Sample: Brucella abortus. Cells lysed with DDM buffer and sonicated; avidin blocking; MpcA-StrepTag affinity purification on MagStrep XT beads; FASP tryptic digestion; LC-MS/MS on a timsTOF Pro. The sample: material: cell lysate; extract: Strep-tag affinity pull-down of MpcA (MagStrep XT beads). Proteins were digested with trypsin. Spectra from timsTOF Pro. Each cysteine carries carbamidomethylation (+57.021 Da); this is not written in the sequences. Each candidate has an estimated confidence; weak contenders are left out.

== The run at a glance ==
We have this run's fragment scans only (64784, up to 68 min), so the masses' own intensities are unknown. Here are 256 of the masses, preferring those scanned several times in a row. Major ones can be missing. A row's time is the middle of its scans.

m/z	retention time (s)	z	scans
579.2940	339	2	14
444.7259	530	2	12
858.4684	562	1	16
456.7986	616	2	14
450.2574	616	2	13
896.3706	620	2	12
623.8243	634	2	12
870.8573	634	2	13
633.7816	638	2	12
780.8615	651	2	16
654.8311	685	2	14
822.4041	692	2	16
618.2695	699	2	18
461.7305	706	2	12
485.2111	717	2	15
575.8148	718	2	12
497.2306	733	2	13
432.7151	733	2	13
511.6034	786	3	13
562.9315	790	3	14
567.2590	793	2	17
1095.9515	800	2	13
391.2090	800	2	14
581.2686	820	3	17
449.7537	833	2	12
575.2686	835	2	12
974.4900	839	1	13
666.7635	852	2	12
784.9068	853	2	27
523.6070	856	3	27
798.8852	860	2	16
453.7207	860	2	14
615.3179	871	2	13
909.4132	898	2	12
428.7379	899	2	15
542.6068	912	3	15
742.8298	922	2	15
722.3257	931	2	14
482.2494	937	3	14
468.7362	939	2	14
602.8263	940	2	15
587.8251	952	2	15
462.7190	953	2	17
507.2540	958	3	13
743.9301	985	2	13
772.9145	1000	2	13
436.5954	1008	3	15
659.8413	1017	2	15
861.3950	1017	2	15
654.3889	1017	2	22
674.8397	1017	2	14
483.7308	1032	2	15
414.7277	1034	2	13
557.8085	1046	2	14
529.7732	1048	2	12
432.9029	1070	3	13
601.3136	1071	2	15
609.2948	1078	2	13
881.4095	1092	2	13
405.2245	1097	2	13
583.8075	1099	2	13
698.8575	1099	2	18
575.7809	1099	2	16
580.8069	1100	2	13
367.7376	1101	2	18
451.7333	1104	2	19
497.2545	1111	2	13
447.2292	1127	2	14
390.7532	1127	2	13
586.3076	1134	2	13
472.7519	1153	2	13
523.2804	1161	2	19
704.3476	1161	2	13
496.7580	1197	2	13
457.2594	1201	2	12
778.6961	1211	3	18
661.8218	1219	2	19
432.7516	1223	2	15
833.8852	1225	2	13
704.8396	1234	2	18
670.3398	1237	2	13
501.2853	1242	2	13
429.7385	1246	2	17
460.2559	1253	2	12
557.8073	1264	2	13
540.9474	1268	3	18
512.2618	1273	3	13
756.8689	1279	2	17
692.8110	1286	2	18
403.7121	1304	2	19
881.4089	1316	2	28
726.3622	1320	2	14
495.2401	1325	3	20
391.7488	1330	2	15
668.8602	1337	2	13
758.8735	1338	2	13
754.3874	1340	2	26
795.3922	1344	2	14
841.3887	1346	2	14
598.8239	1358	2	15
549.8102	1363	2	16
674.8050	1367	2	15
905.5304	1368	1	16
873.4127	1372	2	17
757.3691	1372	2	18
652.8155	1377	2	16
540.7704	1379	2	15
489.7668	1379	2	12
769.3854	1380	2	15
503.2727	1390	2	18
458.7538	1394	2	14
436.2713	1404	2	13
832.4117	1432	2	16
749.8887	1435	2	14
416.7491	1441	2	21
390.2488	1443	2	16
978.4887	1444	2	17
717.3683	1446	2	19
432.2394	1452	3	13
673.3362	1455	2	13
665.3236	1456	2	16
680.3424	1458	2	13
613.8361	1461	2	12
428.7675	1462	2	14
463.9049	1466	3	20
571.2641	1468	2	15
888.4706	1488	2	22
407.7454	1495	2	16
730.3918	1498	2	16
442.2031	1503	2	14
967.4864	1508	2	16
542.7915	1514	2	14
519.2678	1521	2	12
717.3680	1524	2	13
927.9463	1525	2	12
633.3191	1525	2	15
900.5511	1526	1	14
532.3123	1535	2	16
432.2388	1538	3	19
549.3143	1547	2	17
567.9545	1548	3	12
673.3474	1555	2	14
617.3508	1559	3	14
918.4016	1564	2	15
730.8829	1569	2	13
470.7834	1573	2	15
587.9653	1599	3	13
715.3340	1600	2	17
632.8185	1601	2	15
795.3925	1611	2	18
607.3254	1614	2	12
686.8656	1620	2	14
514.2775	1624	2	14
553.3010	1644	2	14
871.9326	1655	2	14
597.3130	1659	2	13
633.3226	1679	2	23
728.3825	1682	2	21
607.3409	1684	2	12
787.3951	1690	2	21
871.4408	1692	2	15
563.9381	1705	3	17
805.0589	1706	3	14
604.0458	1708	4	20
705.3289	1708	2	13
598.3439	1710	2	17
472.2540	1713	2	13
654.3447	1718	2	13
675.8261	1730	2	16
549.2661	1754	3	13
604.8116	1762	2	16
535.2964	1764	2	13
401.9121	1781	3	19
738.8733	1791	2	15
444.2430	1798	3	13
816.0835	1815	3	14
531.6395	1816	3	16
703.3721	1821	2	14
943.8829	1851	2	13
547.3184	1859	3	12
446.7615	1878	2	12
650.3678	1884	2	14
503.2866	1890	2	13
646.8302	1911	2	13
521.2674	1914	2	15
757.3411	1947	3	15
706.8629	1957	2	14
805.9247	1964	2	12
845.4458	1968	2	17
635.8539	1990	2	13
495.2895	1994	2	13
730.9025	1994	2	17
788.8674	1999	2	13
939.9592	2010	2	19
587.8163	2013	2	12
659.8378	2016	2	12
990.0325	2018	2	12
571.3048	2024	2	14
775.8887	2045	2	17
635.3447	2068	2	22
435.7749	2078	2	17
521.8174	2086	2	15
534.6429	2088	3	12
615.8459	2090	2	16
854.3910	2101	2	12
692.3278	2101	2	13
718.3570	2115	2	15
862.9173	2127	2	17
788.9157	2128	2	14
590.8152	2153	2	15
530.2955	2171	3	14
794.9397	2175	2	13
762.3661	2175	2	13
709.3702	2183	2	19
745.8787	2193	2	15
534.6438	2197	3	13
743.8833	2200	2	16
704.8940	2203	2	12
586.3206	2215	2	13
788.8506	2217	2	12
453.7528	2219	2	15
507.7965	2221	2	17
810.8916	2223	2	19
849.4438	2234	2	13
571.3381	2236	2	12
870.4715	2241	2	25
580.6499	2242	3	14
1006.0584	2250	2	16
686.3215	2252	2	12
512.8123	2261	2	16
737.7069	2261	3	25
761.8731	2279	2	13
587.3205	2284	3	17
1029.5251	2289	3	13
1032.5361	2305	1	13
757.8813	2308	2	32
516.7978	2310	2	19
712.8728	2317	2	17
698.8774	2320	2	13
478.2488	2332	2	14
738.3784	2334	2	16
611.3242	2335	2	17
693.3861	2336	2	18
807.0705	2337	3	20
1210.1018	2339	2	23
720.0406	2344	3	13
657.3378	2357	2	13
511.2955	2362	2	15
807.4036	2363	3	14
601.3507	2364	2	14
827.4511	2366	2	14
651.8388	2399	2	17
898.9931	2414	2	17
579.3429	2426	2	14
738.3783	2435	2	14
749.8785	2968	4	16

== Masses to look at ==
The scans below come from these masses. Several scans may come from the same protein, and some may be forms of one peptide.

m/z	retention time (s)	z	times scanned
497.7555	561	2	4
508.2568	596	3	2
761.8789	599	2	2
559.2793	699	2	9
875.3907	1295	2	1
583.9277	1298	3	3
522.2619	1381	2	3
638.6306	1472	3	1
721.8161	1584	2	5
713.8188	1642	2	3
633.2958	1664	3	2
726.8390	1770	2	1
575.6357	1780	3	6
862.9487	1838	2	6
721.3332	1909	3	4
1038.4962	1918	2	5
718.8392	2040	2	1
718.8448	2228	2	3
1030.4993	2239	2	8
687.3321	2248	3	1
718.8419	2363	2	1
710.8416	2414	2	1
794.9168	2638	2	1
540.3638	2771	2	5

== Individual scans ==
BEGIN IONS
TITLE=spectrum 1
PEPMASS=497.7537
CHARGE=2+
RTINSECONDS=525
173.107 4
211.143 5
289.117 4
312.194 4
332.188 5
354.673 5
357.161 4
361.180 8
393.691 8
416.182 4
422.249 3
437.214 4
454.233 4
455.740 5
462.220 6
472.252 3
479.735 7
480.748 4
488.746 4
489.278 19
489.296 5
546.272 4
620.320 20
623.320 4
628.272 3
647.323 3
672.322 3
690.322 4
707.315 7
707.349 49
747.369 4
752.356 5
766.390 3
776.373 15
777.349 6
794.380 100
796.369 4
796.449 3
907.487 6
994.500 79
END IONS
Fragment annotation:
y7 794.380
prec 994.500
y6 707.349
y5 620.320
y4 489.278
y7-H2O 776.373
y3 361.180
y7-NH3 777.349
y8++ 454.233
prec-H2O++ 488.746
y6-NH3 690.322
y4-NH3 472.252
Possible sequences:
* SLSSMKGER (near certain, 99%)

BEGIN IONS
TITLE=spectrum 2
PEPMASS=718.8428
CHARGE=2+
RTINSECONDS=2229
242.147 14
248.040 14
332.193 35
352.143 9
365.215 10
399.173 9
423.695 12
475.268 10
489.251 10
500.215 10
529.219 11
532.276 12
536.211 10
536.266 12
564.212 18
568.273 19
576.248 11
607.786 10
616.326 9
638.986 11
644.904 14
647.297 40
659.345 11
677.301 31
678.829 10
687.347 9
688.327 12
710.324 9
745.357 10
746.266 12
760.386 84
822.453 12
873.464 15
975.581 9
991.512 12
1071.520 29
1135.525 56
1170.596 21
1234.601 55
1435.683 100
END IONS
Fragment annotation:
y7 760.386
y10 1135.525
y11 1234.601
y6 647.297
y3 332.193
b6 677.301
y11-CH4SO 1170.596
y10++ 568.273
b5 564.212
y8 873.464
y5 532.276
y10-CH4SO++ 536.266
b5-CH4SO 500.215
prec-NH3++ 710.324
b4-H2O 399.173
Possible sequences:
* AMVDM[+15.9949]ILDEAGQK (near certain, 99%)

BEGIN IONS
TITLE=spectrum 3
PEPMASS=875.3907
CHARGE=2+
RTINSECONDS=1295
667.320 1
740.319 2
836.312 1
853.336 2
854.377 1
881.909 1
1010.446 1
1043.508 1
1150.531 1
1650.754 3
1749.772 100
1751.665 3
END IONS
Fragment annotation:
prec 1749.772
b7 740.319
b9 854.377
y9 1010.446
Possible sequences:
* HGPSMMVGGTEQAYER (toss-up, 60%)

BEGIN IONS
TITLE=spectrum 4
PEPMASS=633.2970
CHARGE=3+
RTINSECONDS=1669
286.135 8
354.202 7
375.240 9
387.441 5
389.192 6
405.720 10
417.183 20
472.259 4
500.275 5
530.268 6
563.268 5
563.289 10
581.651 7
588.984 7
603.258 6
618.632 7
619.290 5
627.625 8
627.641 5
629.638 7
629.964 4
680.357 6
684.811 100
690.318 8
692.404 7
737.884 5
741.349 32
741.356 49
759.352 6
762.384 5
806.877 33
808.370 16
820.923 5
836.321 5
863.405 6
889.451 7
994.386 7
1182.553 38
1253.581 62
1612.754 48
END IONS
Fragment annotation:
y12++ 684.811
y11 1253.581
y13++ 741.356
y14 1612.754
y10 1182.553
y14++ 806.877
b4 417.183
y3 375.240
b3 286.135
prec-NH3+++ 627.625
y15++ 863.405
b5 530.268
y9++ 563.268
y4-H2O 472.259
Possible sequences:
* GDIMIDAGNSDYRDTVR (near certain, 99%)

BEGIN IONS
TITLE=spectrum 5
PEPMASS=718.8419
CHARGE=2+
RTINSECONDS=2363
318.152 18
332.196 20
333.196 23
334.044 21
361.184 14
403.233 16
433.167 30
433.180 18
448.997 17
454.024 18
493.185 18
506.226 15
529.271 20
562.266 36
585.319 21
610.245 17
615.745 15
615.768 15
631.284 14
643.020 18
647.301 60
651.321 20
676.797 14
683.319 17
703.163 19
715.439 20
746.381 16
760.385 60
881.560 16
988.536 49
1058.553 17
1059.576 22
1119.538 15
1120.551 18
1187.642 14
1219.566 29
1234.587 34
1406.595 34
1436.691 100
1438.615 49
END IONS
Same precursor as scan 2, but 2 min later. A modification may sit on another residue here, which would move the fragments between the two sites. The peaks in common include scan 2's y3, y6 and y7.
Fragment annotation:
prec 1436.691
y6 647.301
y7 760.385
y3 332.196
b4 433.180
internal M[+15.9949]VDM 493.185
y10 isotope 1120.551
b3 318.152
y12++ 683.319
y4 403.233
y10 1119.538
Possible sequences:
* AM[+15.9949]VDMILDEAGQK (near certain, 98%)

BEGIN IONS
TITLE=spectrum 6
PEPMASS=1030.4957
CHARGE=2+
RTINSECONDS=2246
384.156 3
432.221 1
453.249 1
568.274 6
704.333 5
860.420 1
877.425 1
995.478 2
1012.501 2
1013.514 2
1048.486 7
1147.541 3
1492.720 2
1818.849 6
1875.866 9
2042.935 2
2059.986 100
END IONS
Fragment annotation:
prec 2059.986
y20 1875.866
y12 1048.486
y19 1818.849
b6 568.274
y8 704.333
y13 1147.541
y16 1492.720
b10-NH3 995.478
b10 1012.501
y10 860.420
b5 453.249
y4 432.221
Possible sequences:
* ALGPNDPTFVGMGVSGGAEGAR (very likely, 90%)

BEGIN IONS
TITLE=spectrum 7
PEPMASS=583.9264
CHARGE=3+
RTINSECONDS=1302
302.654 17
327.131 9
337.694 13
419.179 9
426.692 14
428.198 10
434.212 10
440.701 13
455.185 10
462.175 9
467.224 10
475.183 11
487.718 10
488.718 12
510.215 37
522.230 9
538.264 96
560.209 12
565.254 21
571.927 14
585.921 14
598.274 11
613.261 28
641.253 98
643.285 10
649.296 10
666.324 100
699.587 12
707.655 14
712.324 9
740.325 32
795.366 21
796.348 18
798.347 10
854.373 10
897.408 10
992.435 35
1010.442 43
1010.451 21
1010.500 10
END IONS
Fragment annotation:
y5 666.324
b6 641.253
y4 538.264
b5 510.215
b7 740.325
a6 613.261
y6 795.366
y9 1010.451
y5-NH3 649.296
b9 854.373
y3 467.224
y15-NH3++ 798.347
internal MMVG 419.179
Possible sequences:
* HGPSMMVGGTEQAYER (near certain, 99%)

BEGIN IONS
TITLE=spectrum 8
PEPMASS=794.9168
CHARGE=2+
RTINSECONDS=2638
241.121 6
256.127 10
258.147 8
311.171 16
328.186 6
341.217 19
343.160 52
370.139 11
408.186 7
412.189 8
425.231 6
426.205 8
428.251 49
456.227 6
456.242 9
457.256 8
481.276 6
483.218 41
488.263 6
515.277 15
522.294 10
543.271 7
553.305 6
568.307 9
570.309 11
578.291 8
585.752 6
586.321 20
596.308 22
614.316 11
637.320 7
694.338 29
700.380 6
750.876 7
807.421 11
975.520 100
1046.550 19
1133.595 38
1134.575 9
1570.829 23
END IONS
Fragment annotation:
y9 975.520
b4 343.160
a5 428.251
y11 1133.595
y6 694.338
b7-H2O 596.308
a7 586.321
y10 1046.550
internal GLGL 341.217
y7 807.421
b7 614.316
y4 522.294
internal SAP 256.127
b5 456.242
a3 258.147
y5 637.320
b6 543.271
y14-NH3++ 700.380
y9++ 488.263
Possible sequences:
* DGLGLSAPAIGDVFEK (near certain, 99%)

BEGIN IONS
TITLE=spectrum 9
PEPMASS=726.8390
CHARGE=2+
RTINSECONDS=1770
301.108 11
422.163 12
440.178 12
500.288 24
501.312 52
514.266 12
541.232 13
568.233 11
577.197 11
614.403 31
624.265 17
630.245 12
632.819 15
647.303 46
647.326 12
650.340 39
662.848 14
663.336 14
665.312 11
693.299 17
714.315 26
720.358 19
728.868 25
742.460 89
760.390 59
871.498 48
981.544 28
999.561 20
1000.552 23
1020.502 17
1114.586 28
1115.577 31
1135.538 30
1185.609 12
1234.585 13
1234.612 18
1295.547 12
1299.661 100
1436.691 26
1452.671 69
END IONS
Against scan 2, this peptide measures about 15.99 Da heavier. Shared peaks include that scan's y6, y7, y10 and y11. Shifted by that mass: that scan's b6 to 693.299.
Fragment annotation:
prec 1452.671
y7 760.390
y6 647.303
y10 1135.538
y11 1234.612
b6 693.299
y9 1020.502
y5-H2O 514.266
Possible sequences:
* AM[+15.9949]VDM[+15.9949]ILDEAGQK (very likely, 90%)

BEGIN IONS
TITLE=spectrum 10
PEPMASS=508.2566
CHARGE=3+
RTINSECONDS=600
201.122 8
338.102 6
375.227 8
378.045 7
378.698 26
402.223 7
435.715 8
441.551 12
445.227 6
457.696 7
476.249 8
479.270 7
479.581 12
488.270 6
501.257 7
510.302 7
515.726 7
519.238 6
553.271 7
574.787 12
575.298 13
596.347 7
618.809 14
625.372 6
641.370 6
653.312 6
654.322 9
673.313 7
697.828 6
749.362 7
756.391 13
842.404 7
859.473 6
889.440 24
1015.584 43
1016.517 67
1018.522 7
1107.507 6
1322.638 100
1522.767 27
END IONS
Fragment annotation:
y12 1322.638
prec 1522.767
y8 889.440
y12+++ 441.551
y10++ 574.787
b2 201.122
b10++ 553.271
b12++ 653.312
y8++ 445.227
Possible sequences:
* SLSSMKGEREEAAK (very likely, 90%)

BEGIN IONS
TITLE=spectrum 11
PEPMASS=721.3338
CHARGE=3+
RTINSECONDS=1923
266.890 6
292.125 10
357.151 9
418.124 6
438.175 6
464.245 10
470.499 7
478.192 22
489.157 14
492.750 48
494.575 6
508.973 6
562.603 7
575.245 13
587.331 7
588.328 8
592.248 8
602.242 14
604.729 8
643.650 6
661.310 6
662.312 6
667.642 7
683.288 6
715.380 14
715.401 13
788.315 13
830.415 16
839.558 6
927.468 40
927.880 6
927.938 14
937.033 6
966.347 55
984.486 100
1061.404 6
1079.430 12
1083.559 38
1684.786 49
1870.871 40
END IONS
Fragment annotation:
y10 984.486
b8 966.347
y16 1684.786
y10++ 492.750
y9 927.468
y18 1870.871
y11 1083.559
b4 478.192
y8 830.415
internal PCCAL 602.242
internal PCCA 489.157
y7 715.380
b5 575.245
b9 1079.430
y9++ 464.245
b2 292.125
y5 587.331
internal PCC 418.124
b9-H2O 1061.404
Possible sequences:
* YQGEPCCALVGPDGAGHFVK (near certain, 99%)

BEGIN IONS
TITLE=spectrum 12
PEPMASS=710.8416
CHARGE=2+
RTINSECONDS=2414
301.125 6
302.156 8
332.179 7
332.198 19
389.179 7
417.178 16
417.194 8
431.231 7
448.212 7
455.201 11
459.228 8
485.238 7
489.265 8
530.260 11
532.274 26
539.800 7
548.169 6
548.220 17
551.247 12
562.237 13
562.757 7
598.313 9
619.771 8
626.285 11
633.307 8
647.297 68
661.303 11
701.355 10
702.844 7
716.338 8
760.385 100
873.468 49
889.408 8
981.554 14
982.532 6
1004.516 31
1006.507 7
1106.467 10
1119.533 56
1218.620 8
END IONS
Relative to scan 5, this peptide measures about 16.00 Da lighter. Shared peaks include scan 5's y3, y6, y7 and y10. Shifted by that mass: that scan's b3 to 302.156, b4 to 417.178.
Fragment annotation:
y7 760.385
y6 647.297
y10 1119.533
y8 873.468
y9 1004.516
y5 532.274
y3 332.198
b5 548.220
b4 417.178
b6 661.303
b8 889.408
internal VDMI 459.228
a6 633.307
b3 302.156
y11 1218.620
Possible sequences:
* AMVDMILDEAGQK (near certain, 99%)

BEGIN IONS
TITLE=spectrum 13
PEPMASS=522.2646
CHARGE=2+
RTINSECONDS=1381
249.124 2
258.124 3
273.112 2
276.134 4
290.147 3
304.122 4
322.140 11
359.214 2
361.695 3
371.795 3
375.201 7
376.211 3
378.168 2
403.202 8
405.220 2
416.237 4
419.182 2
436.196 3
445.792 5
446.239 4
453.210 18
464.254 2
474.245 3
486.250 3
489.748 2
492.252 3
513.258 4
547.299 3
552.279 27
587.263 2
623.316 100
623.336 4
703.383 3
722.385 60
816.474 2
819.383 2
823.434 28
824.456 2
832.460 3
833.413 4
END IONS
Fragment annotation:
y5 623.316
y6 722.385
y7 823.434
y4 552.279
y3 453.210
b3 322.140
b4-H2O 403.202
prec-H2O++ 513.258
y2 290.147
y6++ 361.695
internal VYD 378.168
Possible sequences:
* GYTVAVYDR (near certain, 99%)

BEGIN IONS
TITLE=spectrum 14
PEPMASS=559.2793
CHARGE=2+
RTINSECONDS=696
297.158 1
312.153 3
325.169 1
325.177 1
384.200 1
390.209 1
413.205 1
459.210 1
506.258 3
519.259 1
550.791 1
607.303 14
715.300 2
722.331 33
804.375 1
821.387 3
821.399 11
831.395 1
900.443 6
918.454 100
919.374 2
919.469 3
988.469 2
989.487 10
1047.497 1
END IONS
Fragment annotation:
y8 918.454
y6 722.331
y5 607.303
y7 821.399
y9 989.487
y8-H2O 900.443
internal PVD 312.153
y4 506.258
internal PVDT 413.205
b4 297.158
y7-NH3 804.375
Possible sequences:
* AGAPVDTETTR (near certain, 99%)

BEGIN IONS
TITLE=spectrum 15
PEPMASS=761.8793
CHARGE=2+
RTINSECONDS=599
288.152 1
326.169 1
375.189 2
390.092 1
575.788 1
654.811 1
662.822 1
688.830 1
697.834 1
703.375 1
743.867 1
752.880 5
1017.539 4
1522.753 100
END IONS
Fragment annotation:
prec 1522.753
prec-H2O++ 752.880
y9 1017.539
b4 375.189
b13++ 688.830
y6 703.375
Possible sequences:
* SLSSMKGEREEAAK (very likely, 90%)

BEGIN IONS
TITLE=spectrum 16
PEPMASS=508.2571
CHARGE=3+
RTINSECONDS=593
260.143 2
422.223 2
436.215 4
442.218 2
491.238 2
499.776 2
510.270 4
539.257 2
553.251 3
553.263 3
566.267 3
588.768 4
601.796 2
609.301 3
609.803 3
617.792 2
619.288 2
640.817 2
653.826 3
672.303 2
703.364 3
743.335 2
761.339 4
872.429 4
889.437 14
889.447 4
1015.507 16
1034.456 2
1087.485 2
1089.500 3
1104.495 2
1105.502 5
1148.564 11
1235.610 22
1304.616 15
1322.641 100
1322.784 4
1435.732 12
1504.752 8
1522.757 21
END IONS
Same precursor as scan 10 and at about the same time. Recurring here: that scan's b10++, y8 and y12.
Fragment annotation:
y12 1322.641
y11 1235.610
prec 1522.757
y12-H2O 1304.616
y8 889.437
y13 1435.732
y10 1148.564
y8-H2O++ 436.215
y11-NH3++ 609.803
b10++ 553.263
y6 703.364
y10-NH3++ 566.267
y11-H2O++ 609.301
b11++ 617.792
internal MK 260.143
Possible sequences:
* SLSSMKGEREEAAK (near certain, 99%)

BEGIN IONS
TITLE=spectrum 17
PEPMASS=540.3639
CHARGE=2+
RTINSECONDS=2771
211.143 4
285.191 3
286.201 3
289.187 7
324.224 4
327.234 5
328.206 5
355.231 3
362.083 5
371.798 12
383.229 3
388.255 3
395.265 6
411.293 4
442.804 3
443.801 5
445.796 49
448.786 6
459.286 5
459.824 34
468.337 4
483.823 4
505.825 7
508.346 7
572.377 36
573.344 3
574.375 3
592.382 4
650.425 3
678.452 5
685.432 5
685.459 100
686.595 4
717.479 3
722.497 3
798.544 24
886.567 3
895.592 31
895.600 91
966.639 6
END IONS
Fragment annotation:
y7 685.459
y9 895.600
y6 572.377
y8 798.544
y3 289.187
b5 508.346
b4 395.265
y10 966.639
y5 459.286
internal PI 211.143
internal ILLA 411.293
y10++ 483.823
y4 388.255
internal LAVA 355.231
Possible sequences:
* IAPILLAVAAK (near certain, 99%)

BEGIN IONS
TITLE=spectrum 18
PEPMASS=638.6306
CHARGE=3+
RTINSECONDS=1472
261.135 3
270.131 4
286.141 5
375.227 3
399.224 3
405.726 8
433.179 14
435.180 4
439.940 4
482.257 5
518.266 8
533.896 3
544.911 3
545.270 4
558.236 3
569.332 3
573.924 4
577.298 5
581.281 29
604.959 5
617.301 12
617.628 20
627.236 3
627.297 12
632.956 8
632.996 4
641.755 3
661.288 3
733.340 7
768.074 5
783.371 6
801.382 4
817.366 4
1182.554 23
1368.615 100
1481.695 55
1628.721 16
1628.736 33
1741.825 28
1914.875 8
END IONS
Relative to scan 4, this peptide measures about 16.00 Da heavier. Shared peaks include scan 4's b3 and y10. Moved by the same mass: that scan's b4 to 433.179, y14 to 1628.736.
Fragment annotation:
y12 1368.615
y13 1481.695
y14 1628.736
y15+++ 581.281
y15 1741.825
y10 1182.554
b4 433.179
y11++ 627.297
prec-NH3+++ 632.956
b3 286.141
b6 661.288
Possible sequences:
* GDIM[+15.9949]IDAGNSDYRDTVR (very likely, 90%)

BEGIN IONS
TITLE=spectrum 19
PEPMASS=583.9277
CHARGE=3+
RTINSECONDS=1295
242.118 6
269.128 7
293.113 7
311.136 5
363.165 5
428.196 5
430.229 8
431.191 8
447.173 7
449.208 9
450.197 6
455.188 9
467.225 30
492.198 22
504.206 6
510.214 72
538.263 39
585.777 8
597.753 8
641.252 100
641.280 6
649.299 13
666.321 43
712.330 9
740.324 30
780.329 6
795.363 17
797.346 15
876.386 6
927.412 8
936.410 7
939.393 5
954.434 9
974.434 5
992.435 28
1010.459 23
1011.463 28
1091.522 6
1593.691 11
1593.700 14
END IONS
Same precursor as scan 7 and at about the same time. Shared peaks include that scan's b5, b6, b7, y3, y4, y5, y6 and y9.
Fragment annotation:
b6 641.252
b5 510.214
y5 666.321
y4 538.263
b7 740.324
y3 467.225
y9-H2O 992.435
y9 isotope 1011.463
y9 1010.459
b5-H2O 492.198
y6 795.363
b8 797.346
y5-NH3 649.299
a7 712.330
b12-H2O++ 597.753
y8-NH3 936.410
internal PSMM 447.173
internal YE 293.113
y3-NH3 450.197
y10-H2O 1091.522
internal QAY 363.165
Possible sequences:
* HGPSMMVGGTEQAYER (near certain, 99%)

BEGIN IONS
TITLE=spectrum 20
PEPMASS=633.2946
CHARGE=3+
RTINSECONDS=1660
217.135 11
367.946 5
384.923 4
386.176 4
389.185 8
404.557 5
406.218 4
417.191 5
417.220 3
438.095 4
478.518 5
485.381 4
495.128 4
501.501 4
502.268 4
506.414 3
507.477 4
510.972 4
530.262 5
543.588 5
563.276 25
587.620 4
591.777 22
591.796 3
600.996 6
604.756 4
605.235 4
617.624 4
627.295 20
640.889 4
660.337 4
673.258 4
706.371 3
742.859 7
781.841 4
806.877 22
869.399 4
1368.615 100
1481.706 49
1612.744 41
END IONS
Same precursor as scan 4 and at about the same time. Recurring here: scan 4's b5, y9++, y14 and y14++.
Fragment annotation:
y12 1368.615
y13 1481.706
y14 1612.744
y9++ 563.276
y14++ 806.877
y10++ 591.777
y11++ 627.295
b5 530.262
a5 502.268
b9-H2O 869.399
Possible sequences:
* GDIMIDAGNSDYRDTVR (very likely, 90%)

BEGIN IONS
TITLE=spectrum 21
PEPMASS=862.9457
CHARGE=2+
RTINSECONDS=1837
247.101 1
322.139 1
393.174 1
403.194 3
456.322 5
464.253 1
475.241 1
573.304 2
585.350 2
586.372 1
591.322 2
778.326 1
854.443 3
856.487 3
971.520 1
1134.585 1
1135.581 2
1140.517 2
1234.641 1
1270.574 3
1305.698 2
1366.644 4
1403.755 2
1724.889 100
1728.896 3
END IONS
Compared with scan 13, this peptide measures about 681.36 Da heavier. Recurring here: that scan's b3. Shifted by that mass: that scan's y2 to 971.520 (y8 here), y3 to 1134.585 (y9 here), y6 to 1403.755 (y12 here).
Fragment annotation:
prec 1724.889
y4 456.322
b12 1366.644
prec-NH3++ 854.443
b4-H2O 403.194
y7 856.487
b6 591.322
b6-H2O 573.304
y12 1403.755
b10 1140.517
y5 585.350
b3 322.139
y9 1134.585
y8 971.520
Possible sequences:
* GYTVAVYDRDEPVLK (near certain, 99%)

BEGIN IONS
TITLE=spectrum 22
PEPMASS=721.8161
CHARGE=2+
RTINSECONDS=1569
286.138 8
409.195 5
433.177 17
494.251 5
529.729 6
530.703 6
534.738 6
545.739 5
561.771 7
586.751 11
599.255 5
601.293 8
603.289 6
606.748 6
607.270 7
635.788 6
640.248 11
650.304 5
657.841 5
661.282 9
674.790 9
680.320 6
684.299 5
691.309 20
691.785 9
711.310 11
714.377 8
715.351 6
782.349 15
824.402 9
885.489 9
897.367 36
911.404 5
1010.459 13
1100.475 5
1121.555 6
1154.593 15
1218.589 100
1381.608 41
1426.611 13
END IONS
Relative to scan 18, this peptide measures about 471.25 Da lighter. Shared peaks include scan 18's b3, b4 and b6. Shifted by that mass: that scan's y10 to 711.310 (y6 here), y12 to 897.367 (y8 here), y13 to 1010.459 (y9 here).
Fragment annotation:
y8 897.367
b4 433.177
y7 782.349
y9 1010.459
y6 711.310
b6 661.282
b3 286.138
y11++ 635.788
y12-H2O++ 684.299
Possible sequences:
* GDIM[+15.9949]IDAGNSDYR (near certain, 99%)

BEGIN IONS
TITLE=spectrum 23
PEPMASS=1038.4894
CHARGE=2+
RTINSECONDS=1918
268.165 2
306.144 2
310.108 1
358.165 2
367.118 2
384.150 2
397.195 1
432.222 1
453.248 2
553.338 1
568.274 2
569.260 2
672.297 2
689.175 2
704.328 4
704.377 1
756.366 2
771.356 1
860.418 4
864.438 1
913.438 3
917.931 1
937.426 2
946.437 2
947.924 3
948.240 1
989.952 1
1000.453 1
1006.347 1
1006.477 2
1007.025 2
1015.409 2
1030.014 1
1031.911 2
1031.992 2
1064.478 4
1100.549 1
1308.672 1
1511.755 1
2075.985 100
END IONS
Compared with scan 6, this peptide measures about 15.99 Da heavier. The peaks in common include that scan's b5, b6, y4, y8 and y10. Shifted by that mass: that scan's y12 to 1064.478.
Fragment annotation:
prec 2075.985
y8 704.328
y12 1064.478
y10 860.418
b9 913.438
b5 453.248
y20++ 946.437
b6 568.274
y20-H2O++ 937.426
y19++ 917.931
y4 432.222
Possible sequences:
* ALGPNDPTFVGM[+15.9949]GVSGGAEGAR (very likely, 90%)

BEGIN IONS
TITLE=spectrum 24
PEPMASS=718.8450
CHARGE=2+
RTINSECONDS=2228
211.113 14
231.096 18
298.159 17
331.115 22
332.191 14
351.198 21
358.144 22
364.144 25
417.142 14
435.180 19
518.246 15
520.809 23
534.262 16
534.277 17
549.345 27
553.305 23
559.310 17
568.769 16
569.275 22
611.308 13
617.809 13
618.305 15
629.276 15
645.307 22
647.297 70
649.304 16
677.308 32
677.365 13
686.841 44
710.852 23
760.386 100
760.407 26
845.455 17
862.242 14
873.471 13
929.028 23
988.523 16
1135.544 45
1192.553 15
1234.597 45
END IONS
The same precursor as scan 2 and at about the same time. Shared peaks include scan 2's b6, y3, y6, y7, y8, y10 and y11.
Fragment annotation:
y7 760.386
y6 647.297
y11 1234.597
y10 1135.544
prec-CH4SO++ 686.841
b6 677.308
a6 649.304
y6-H2O 629.276
y11++ isotope 618.305
y3 332.191
y8 873.471
y11++ 617.809
Possible sequences:
* AMVDM[+15.9949]ILDEAGQK (near certain, 99%)

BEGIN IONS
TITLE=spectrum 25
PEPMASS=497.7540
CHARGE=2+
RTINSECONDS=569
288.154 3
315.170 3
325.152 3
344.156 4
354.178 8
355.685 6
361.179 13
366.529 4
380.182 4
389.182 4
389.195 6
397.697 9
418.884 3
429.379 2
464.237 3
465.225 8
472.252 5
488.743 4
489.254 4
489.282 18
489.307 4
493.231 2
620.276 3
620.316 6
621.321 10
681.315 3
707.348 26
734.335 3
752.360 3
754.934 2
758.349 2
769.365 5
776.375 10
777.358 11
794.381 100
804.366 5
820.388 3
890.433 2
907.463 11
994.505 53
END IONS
Same precursor as scan 1. Recurring here: scan 1's y3, y5, y6 and y7.
Fragment annotation:
y7 794.381
y6 707.348
y3 361.179
y7-NH3 777.358
y8 907.463
y7-H2O 776.375
y7++ 397.697
y6++ 354.178
y5 620.316
y4-NH3 472.252
y3-NH3 344.156
y7-NH3++ 389.182
prec-H2O++ 488.743
b3 288.154
b8 820.388
y8-NH3 890.433
Possible sequences:
* SLSSMKGER (near certain, 99%)

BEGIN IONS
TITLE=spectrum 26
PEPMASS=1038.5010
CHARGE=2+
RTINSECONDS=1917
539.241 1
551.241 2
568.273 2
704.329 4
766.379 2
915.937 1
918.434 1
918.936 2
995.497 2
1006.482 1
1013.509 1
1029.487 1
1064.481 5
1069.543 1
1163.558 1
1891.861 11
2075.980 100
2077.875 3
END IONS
The same precursor as scan 23 and at about the same time. Shared peaks include scan 23's b6, y8 and y12.
Fragment annotation:
prec 2075.980
y20 1891.861
y12 1064.481
y8 704.329
b6 568.273
b8 766.379
b6-NH3 551.241
b10-NH3 995.497
y13 1163.558
prec-H2O++ 1029.487
b11 1069.543
Possible sequences:
* ALGPNDPTFVGM[+15.9949]GVSGGAEGAR (very likely, 90%)

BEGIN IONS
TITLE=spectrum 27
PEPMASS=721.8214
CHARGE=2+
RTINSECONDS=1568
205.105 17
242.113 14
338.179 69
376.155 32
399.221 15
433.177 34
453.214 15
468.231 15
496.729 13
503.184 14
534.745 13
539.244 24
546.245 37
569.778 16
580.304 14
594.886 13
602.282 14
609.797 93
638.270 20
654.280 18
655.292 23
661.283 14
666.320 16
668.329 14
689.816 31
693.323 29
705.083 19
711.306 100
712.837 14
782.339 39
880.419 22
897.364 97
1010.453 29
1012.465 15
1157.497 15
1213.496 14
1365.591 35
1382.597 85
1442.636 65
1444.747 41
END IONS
The same precursor as scan 22 and at about the same time. The peaks in common include that scan's b4, b6, y6, y7, y8 and y9.
Fragment annotation:
y6 711.306
y8 897.364
y2 338.179
y7 782.339
b4 433.177
internal DIM[+15.9949] 376.155
prec-CH4SO++ 689.816
y9 1010.453
y5 654.280
y3 453.214
y10 1157.497
b6 661.283
y9-H2O++ 496.729
Possible sequences:
* GDIM[+15.9949]IDAGNSDYR (very likely, 90%)

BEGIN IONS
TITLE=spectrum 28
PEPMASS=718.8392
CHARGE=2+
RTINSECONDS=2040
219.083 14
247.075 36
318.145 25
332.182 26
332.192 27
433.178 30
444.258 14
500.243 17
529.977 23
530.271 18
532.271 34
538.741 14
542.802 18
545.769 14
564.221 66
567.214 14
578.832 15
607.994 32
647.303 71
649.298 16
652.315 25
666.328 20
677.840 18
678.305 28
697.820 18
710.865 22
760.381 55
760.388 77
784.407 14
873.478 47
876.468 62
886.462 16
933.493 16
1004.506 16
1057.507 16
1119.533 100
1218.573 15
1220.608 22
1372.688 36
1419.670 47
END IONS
The same precursor as scan 5, but 5 min earlier. Shared peaks include that scan's b3, b4, y3, y6, y7 and y10.
Fragment annotation:
y10 1119.533
y6 647.303
b5 564.221
y7 760.381
y8 873.478
internal DM 247.075
y5 532.271
b4 433.178
y3 332.192
b3 318.145
y9 1004.506
b2 219.083
Possible sequences:
* AM[+15.9949]VDMILDEAGQK (near certain, 99%)

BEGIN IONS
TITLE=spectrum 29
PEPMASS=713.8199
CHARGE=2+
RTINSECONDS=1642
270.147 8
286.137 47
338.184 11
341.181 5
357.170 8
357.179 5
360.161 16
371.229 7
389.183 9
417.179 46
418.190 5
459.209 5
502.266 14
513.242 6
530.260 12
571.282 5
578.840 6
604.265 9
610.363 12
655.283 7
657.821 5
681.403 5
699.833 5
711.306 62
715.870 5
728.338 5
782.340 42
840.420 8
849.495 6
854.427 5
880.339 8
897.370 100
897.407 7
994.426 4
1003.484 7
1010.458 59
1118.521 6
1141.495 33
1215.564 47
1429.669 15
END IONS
Relative to scan 22, this peptide measures about 15.99 Da lighter. Recurring here: scan 22's b3, y6, y7, y8 and y9. Moved by the same mass: scan 22's b4 to 417.179.
Fragment annotation:
y8 897.370
y6 711.306
y9 1010.458
b3 286.137
b4 417.179
y7 782.340
y10 1141.495
internal DIM 360.161
a5 502.266
b5 530.260
y2 338.184
a4 389.183
y8-NH3 880.339
internal IDAG 357.179
Possible sequences:
* GDIMIDAGNSDYR (near certain, 99%)

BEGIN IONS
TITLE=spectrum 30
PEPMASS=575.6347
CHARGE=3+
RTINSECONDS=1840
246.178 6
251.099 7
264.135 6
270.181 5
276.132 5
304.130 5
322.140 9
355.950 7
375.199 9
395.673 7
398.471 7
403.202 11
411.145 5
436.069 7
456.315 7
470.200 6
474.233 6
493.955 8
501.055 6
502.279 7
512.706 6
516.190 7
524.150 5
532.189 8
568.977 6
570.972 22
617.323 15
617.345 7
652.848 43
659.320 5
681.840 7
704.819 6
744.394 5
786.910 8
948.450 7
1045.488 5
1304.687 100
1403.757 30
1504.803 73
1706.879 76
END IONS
Same neutral mass as scan 21, in a different charge state and at about the same time. The peaks in common include scan 21's b3, y4 and y12.
Fragment annotation:
y11 1304.687
y13 1504.803
y11++ 652.848
y12 1403.757
y10++ 617.323
b4-H2O 403.202
b3 322.140
y4 456.315
b5-H2O 474.233
b3-H2O 304.130
internal VAV 270.181
y13-NH3++ 744.394
Possible sequences:
* GYTVAVYDRDEPVLK (very likely, 90%)

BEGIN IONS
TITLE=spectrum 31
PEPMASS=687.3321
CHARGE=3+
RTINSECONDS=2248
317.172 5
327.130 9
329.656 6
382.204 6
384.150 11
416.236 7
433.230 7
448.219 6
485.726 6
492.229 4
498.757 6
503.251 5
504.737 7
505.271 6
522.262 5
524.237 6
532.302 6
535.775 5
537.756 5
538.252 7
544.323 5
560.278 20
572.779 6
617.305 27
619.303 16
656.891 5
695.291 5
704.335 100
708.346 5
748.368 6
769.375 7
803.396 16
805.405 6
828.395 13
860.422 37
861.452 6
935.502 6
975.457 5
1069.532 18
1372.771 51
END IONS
Fragment annotation:
y8 704.335
y10 860.422
y7 617.305
y6 560.278
b11 1069.532
y9 803.396
internal GPND 384.150
internal PND 327.130
b8-H2O 748.368
y5 503.251
Possible sequences:
* ALGPNDPTFVGMGVSGGAEGAR (very likely, 90%)

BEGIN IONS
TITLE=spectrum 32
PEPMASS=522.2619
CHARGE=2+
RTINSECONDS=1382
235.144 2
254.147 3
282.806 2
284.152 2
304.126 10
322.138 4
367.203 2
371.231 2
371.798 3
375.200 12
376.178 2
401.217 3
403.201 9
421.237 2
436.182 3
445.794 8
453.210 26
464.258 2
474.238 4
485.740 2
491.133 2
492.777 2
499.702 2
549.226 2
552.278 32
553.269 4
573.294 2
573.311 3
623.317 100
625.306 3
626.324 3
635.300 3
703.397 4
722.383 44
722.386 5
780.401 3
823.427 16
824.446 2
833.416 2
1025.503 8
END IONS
Same precursor as scan 13 and at about the same time. Shared peaks include that scan's b3, y3, y4, y5, y6 and y7.
Fragment annotation:
y5 623.317
y6 722.383
y4 552.278
y3 453.210
y7 823.427
b3-H2O 304.126
b4-H2O 403.201
b5-H2O 474.238
b3 322.138
b6-H2O 573.311
y3-NH3 436.182
internal TVAV 371.231
Possible sequences:
* GYTVAVYDR (near certain, 99%)

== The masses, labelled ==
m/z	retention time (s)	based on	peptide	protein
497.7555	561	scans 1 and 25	SLSSMKGER	gnd
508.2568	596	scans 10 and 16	SLSSMKGEREEAAK	gnd
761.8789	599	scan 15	SLSSMKGEREEAAK	gnd
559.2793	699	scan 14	AGAPVDTETTR	gnd
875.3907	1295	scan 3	HGPSMMVGGTEQAYER (uncertain)	gnd, if the peptide is right
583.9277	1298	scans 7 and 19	HGPSMMVGGTEQAYER	gnd
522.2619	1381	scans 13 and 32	GYTVAVYDR	gnd
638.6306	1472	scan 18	GDIM[+15.9949]IDAGNSDYRDTVR	gnd
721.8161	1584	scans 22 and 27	GDIM[+15.9949]IDAGNSDYR	gnd
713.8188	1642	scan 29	GDIMIDAGNSDYR	gnd
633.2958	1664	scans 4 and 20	GDIMIDAGNSDYRDTVR	gnd
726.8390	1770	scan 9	AM[+15.9949]VDM[+15.9949]ILDEAGQK	gnd
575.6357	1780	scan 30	GYTVAVYDRDEPVLK	gnd
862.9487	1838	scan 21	GYTVAVYDRDEPVLK	gnd
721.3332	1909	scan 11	YQGEPCCALVGPDGAGHFVK	gnd
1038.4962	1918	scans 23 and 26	ALGPNDPTFVGM[+15.9949]GVSGGAEGAR	gnd
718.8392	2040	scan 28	AM[+15.9949]VDMILDEAGQK	gnd
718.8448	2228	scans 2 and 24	AMVDM[+15.9949]ILDEAGQK	gnd
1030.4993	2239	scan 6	ALGPNDPTFVGMGVSGGAEGAR	gnd
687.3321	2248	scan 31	ALGPNDPTFVGMGVSGGAEGAR	gnd
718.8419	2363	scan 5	AM[+15.9949]VDMILDEAGQK	gnd
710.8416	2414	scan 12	AMVDMILDEAGQK	gnd
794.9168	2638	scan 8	DGLGLSAPAIGDVFEK	gnd
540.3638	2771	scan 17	IAPILLAVAAK	gnd

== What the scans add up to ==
- Scans 1, 2, 4, 5, 6, 7, 8, 9, 10, 11, 12, 13, 14, 15, 16, 17, 18, 19, 20, 21, 22, 23, 24, 25, 26, 27, 28, 29, 30, 31 and 32: 13 peptides of 6-phosphogluconate dehydrogenase, decarboxylating (gnd, Q579X5). These scans cover residues 26-40, 78-88, 96-112, 116-184, 207-222, 250-262 and 290-303 of its 469 residues. Scan 3 may belong here too.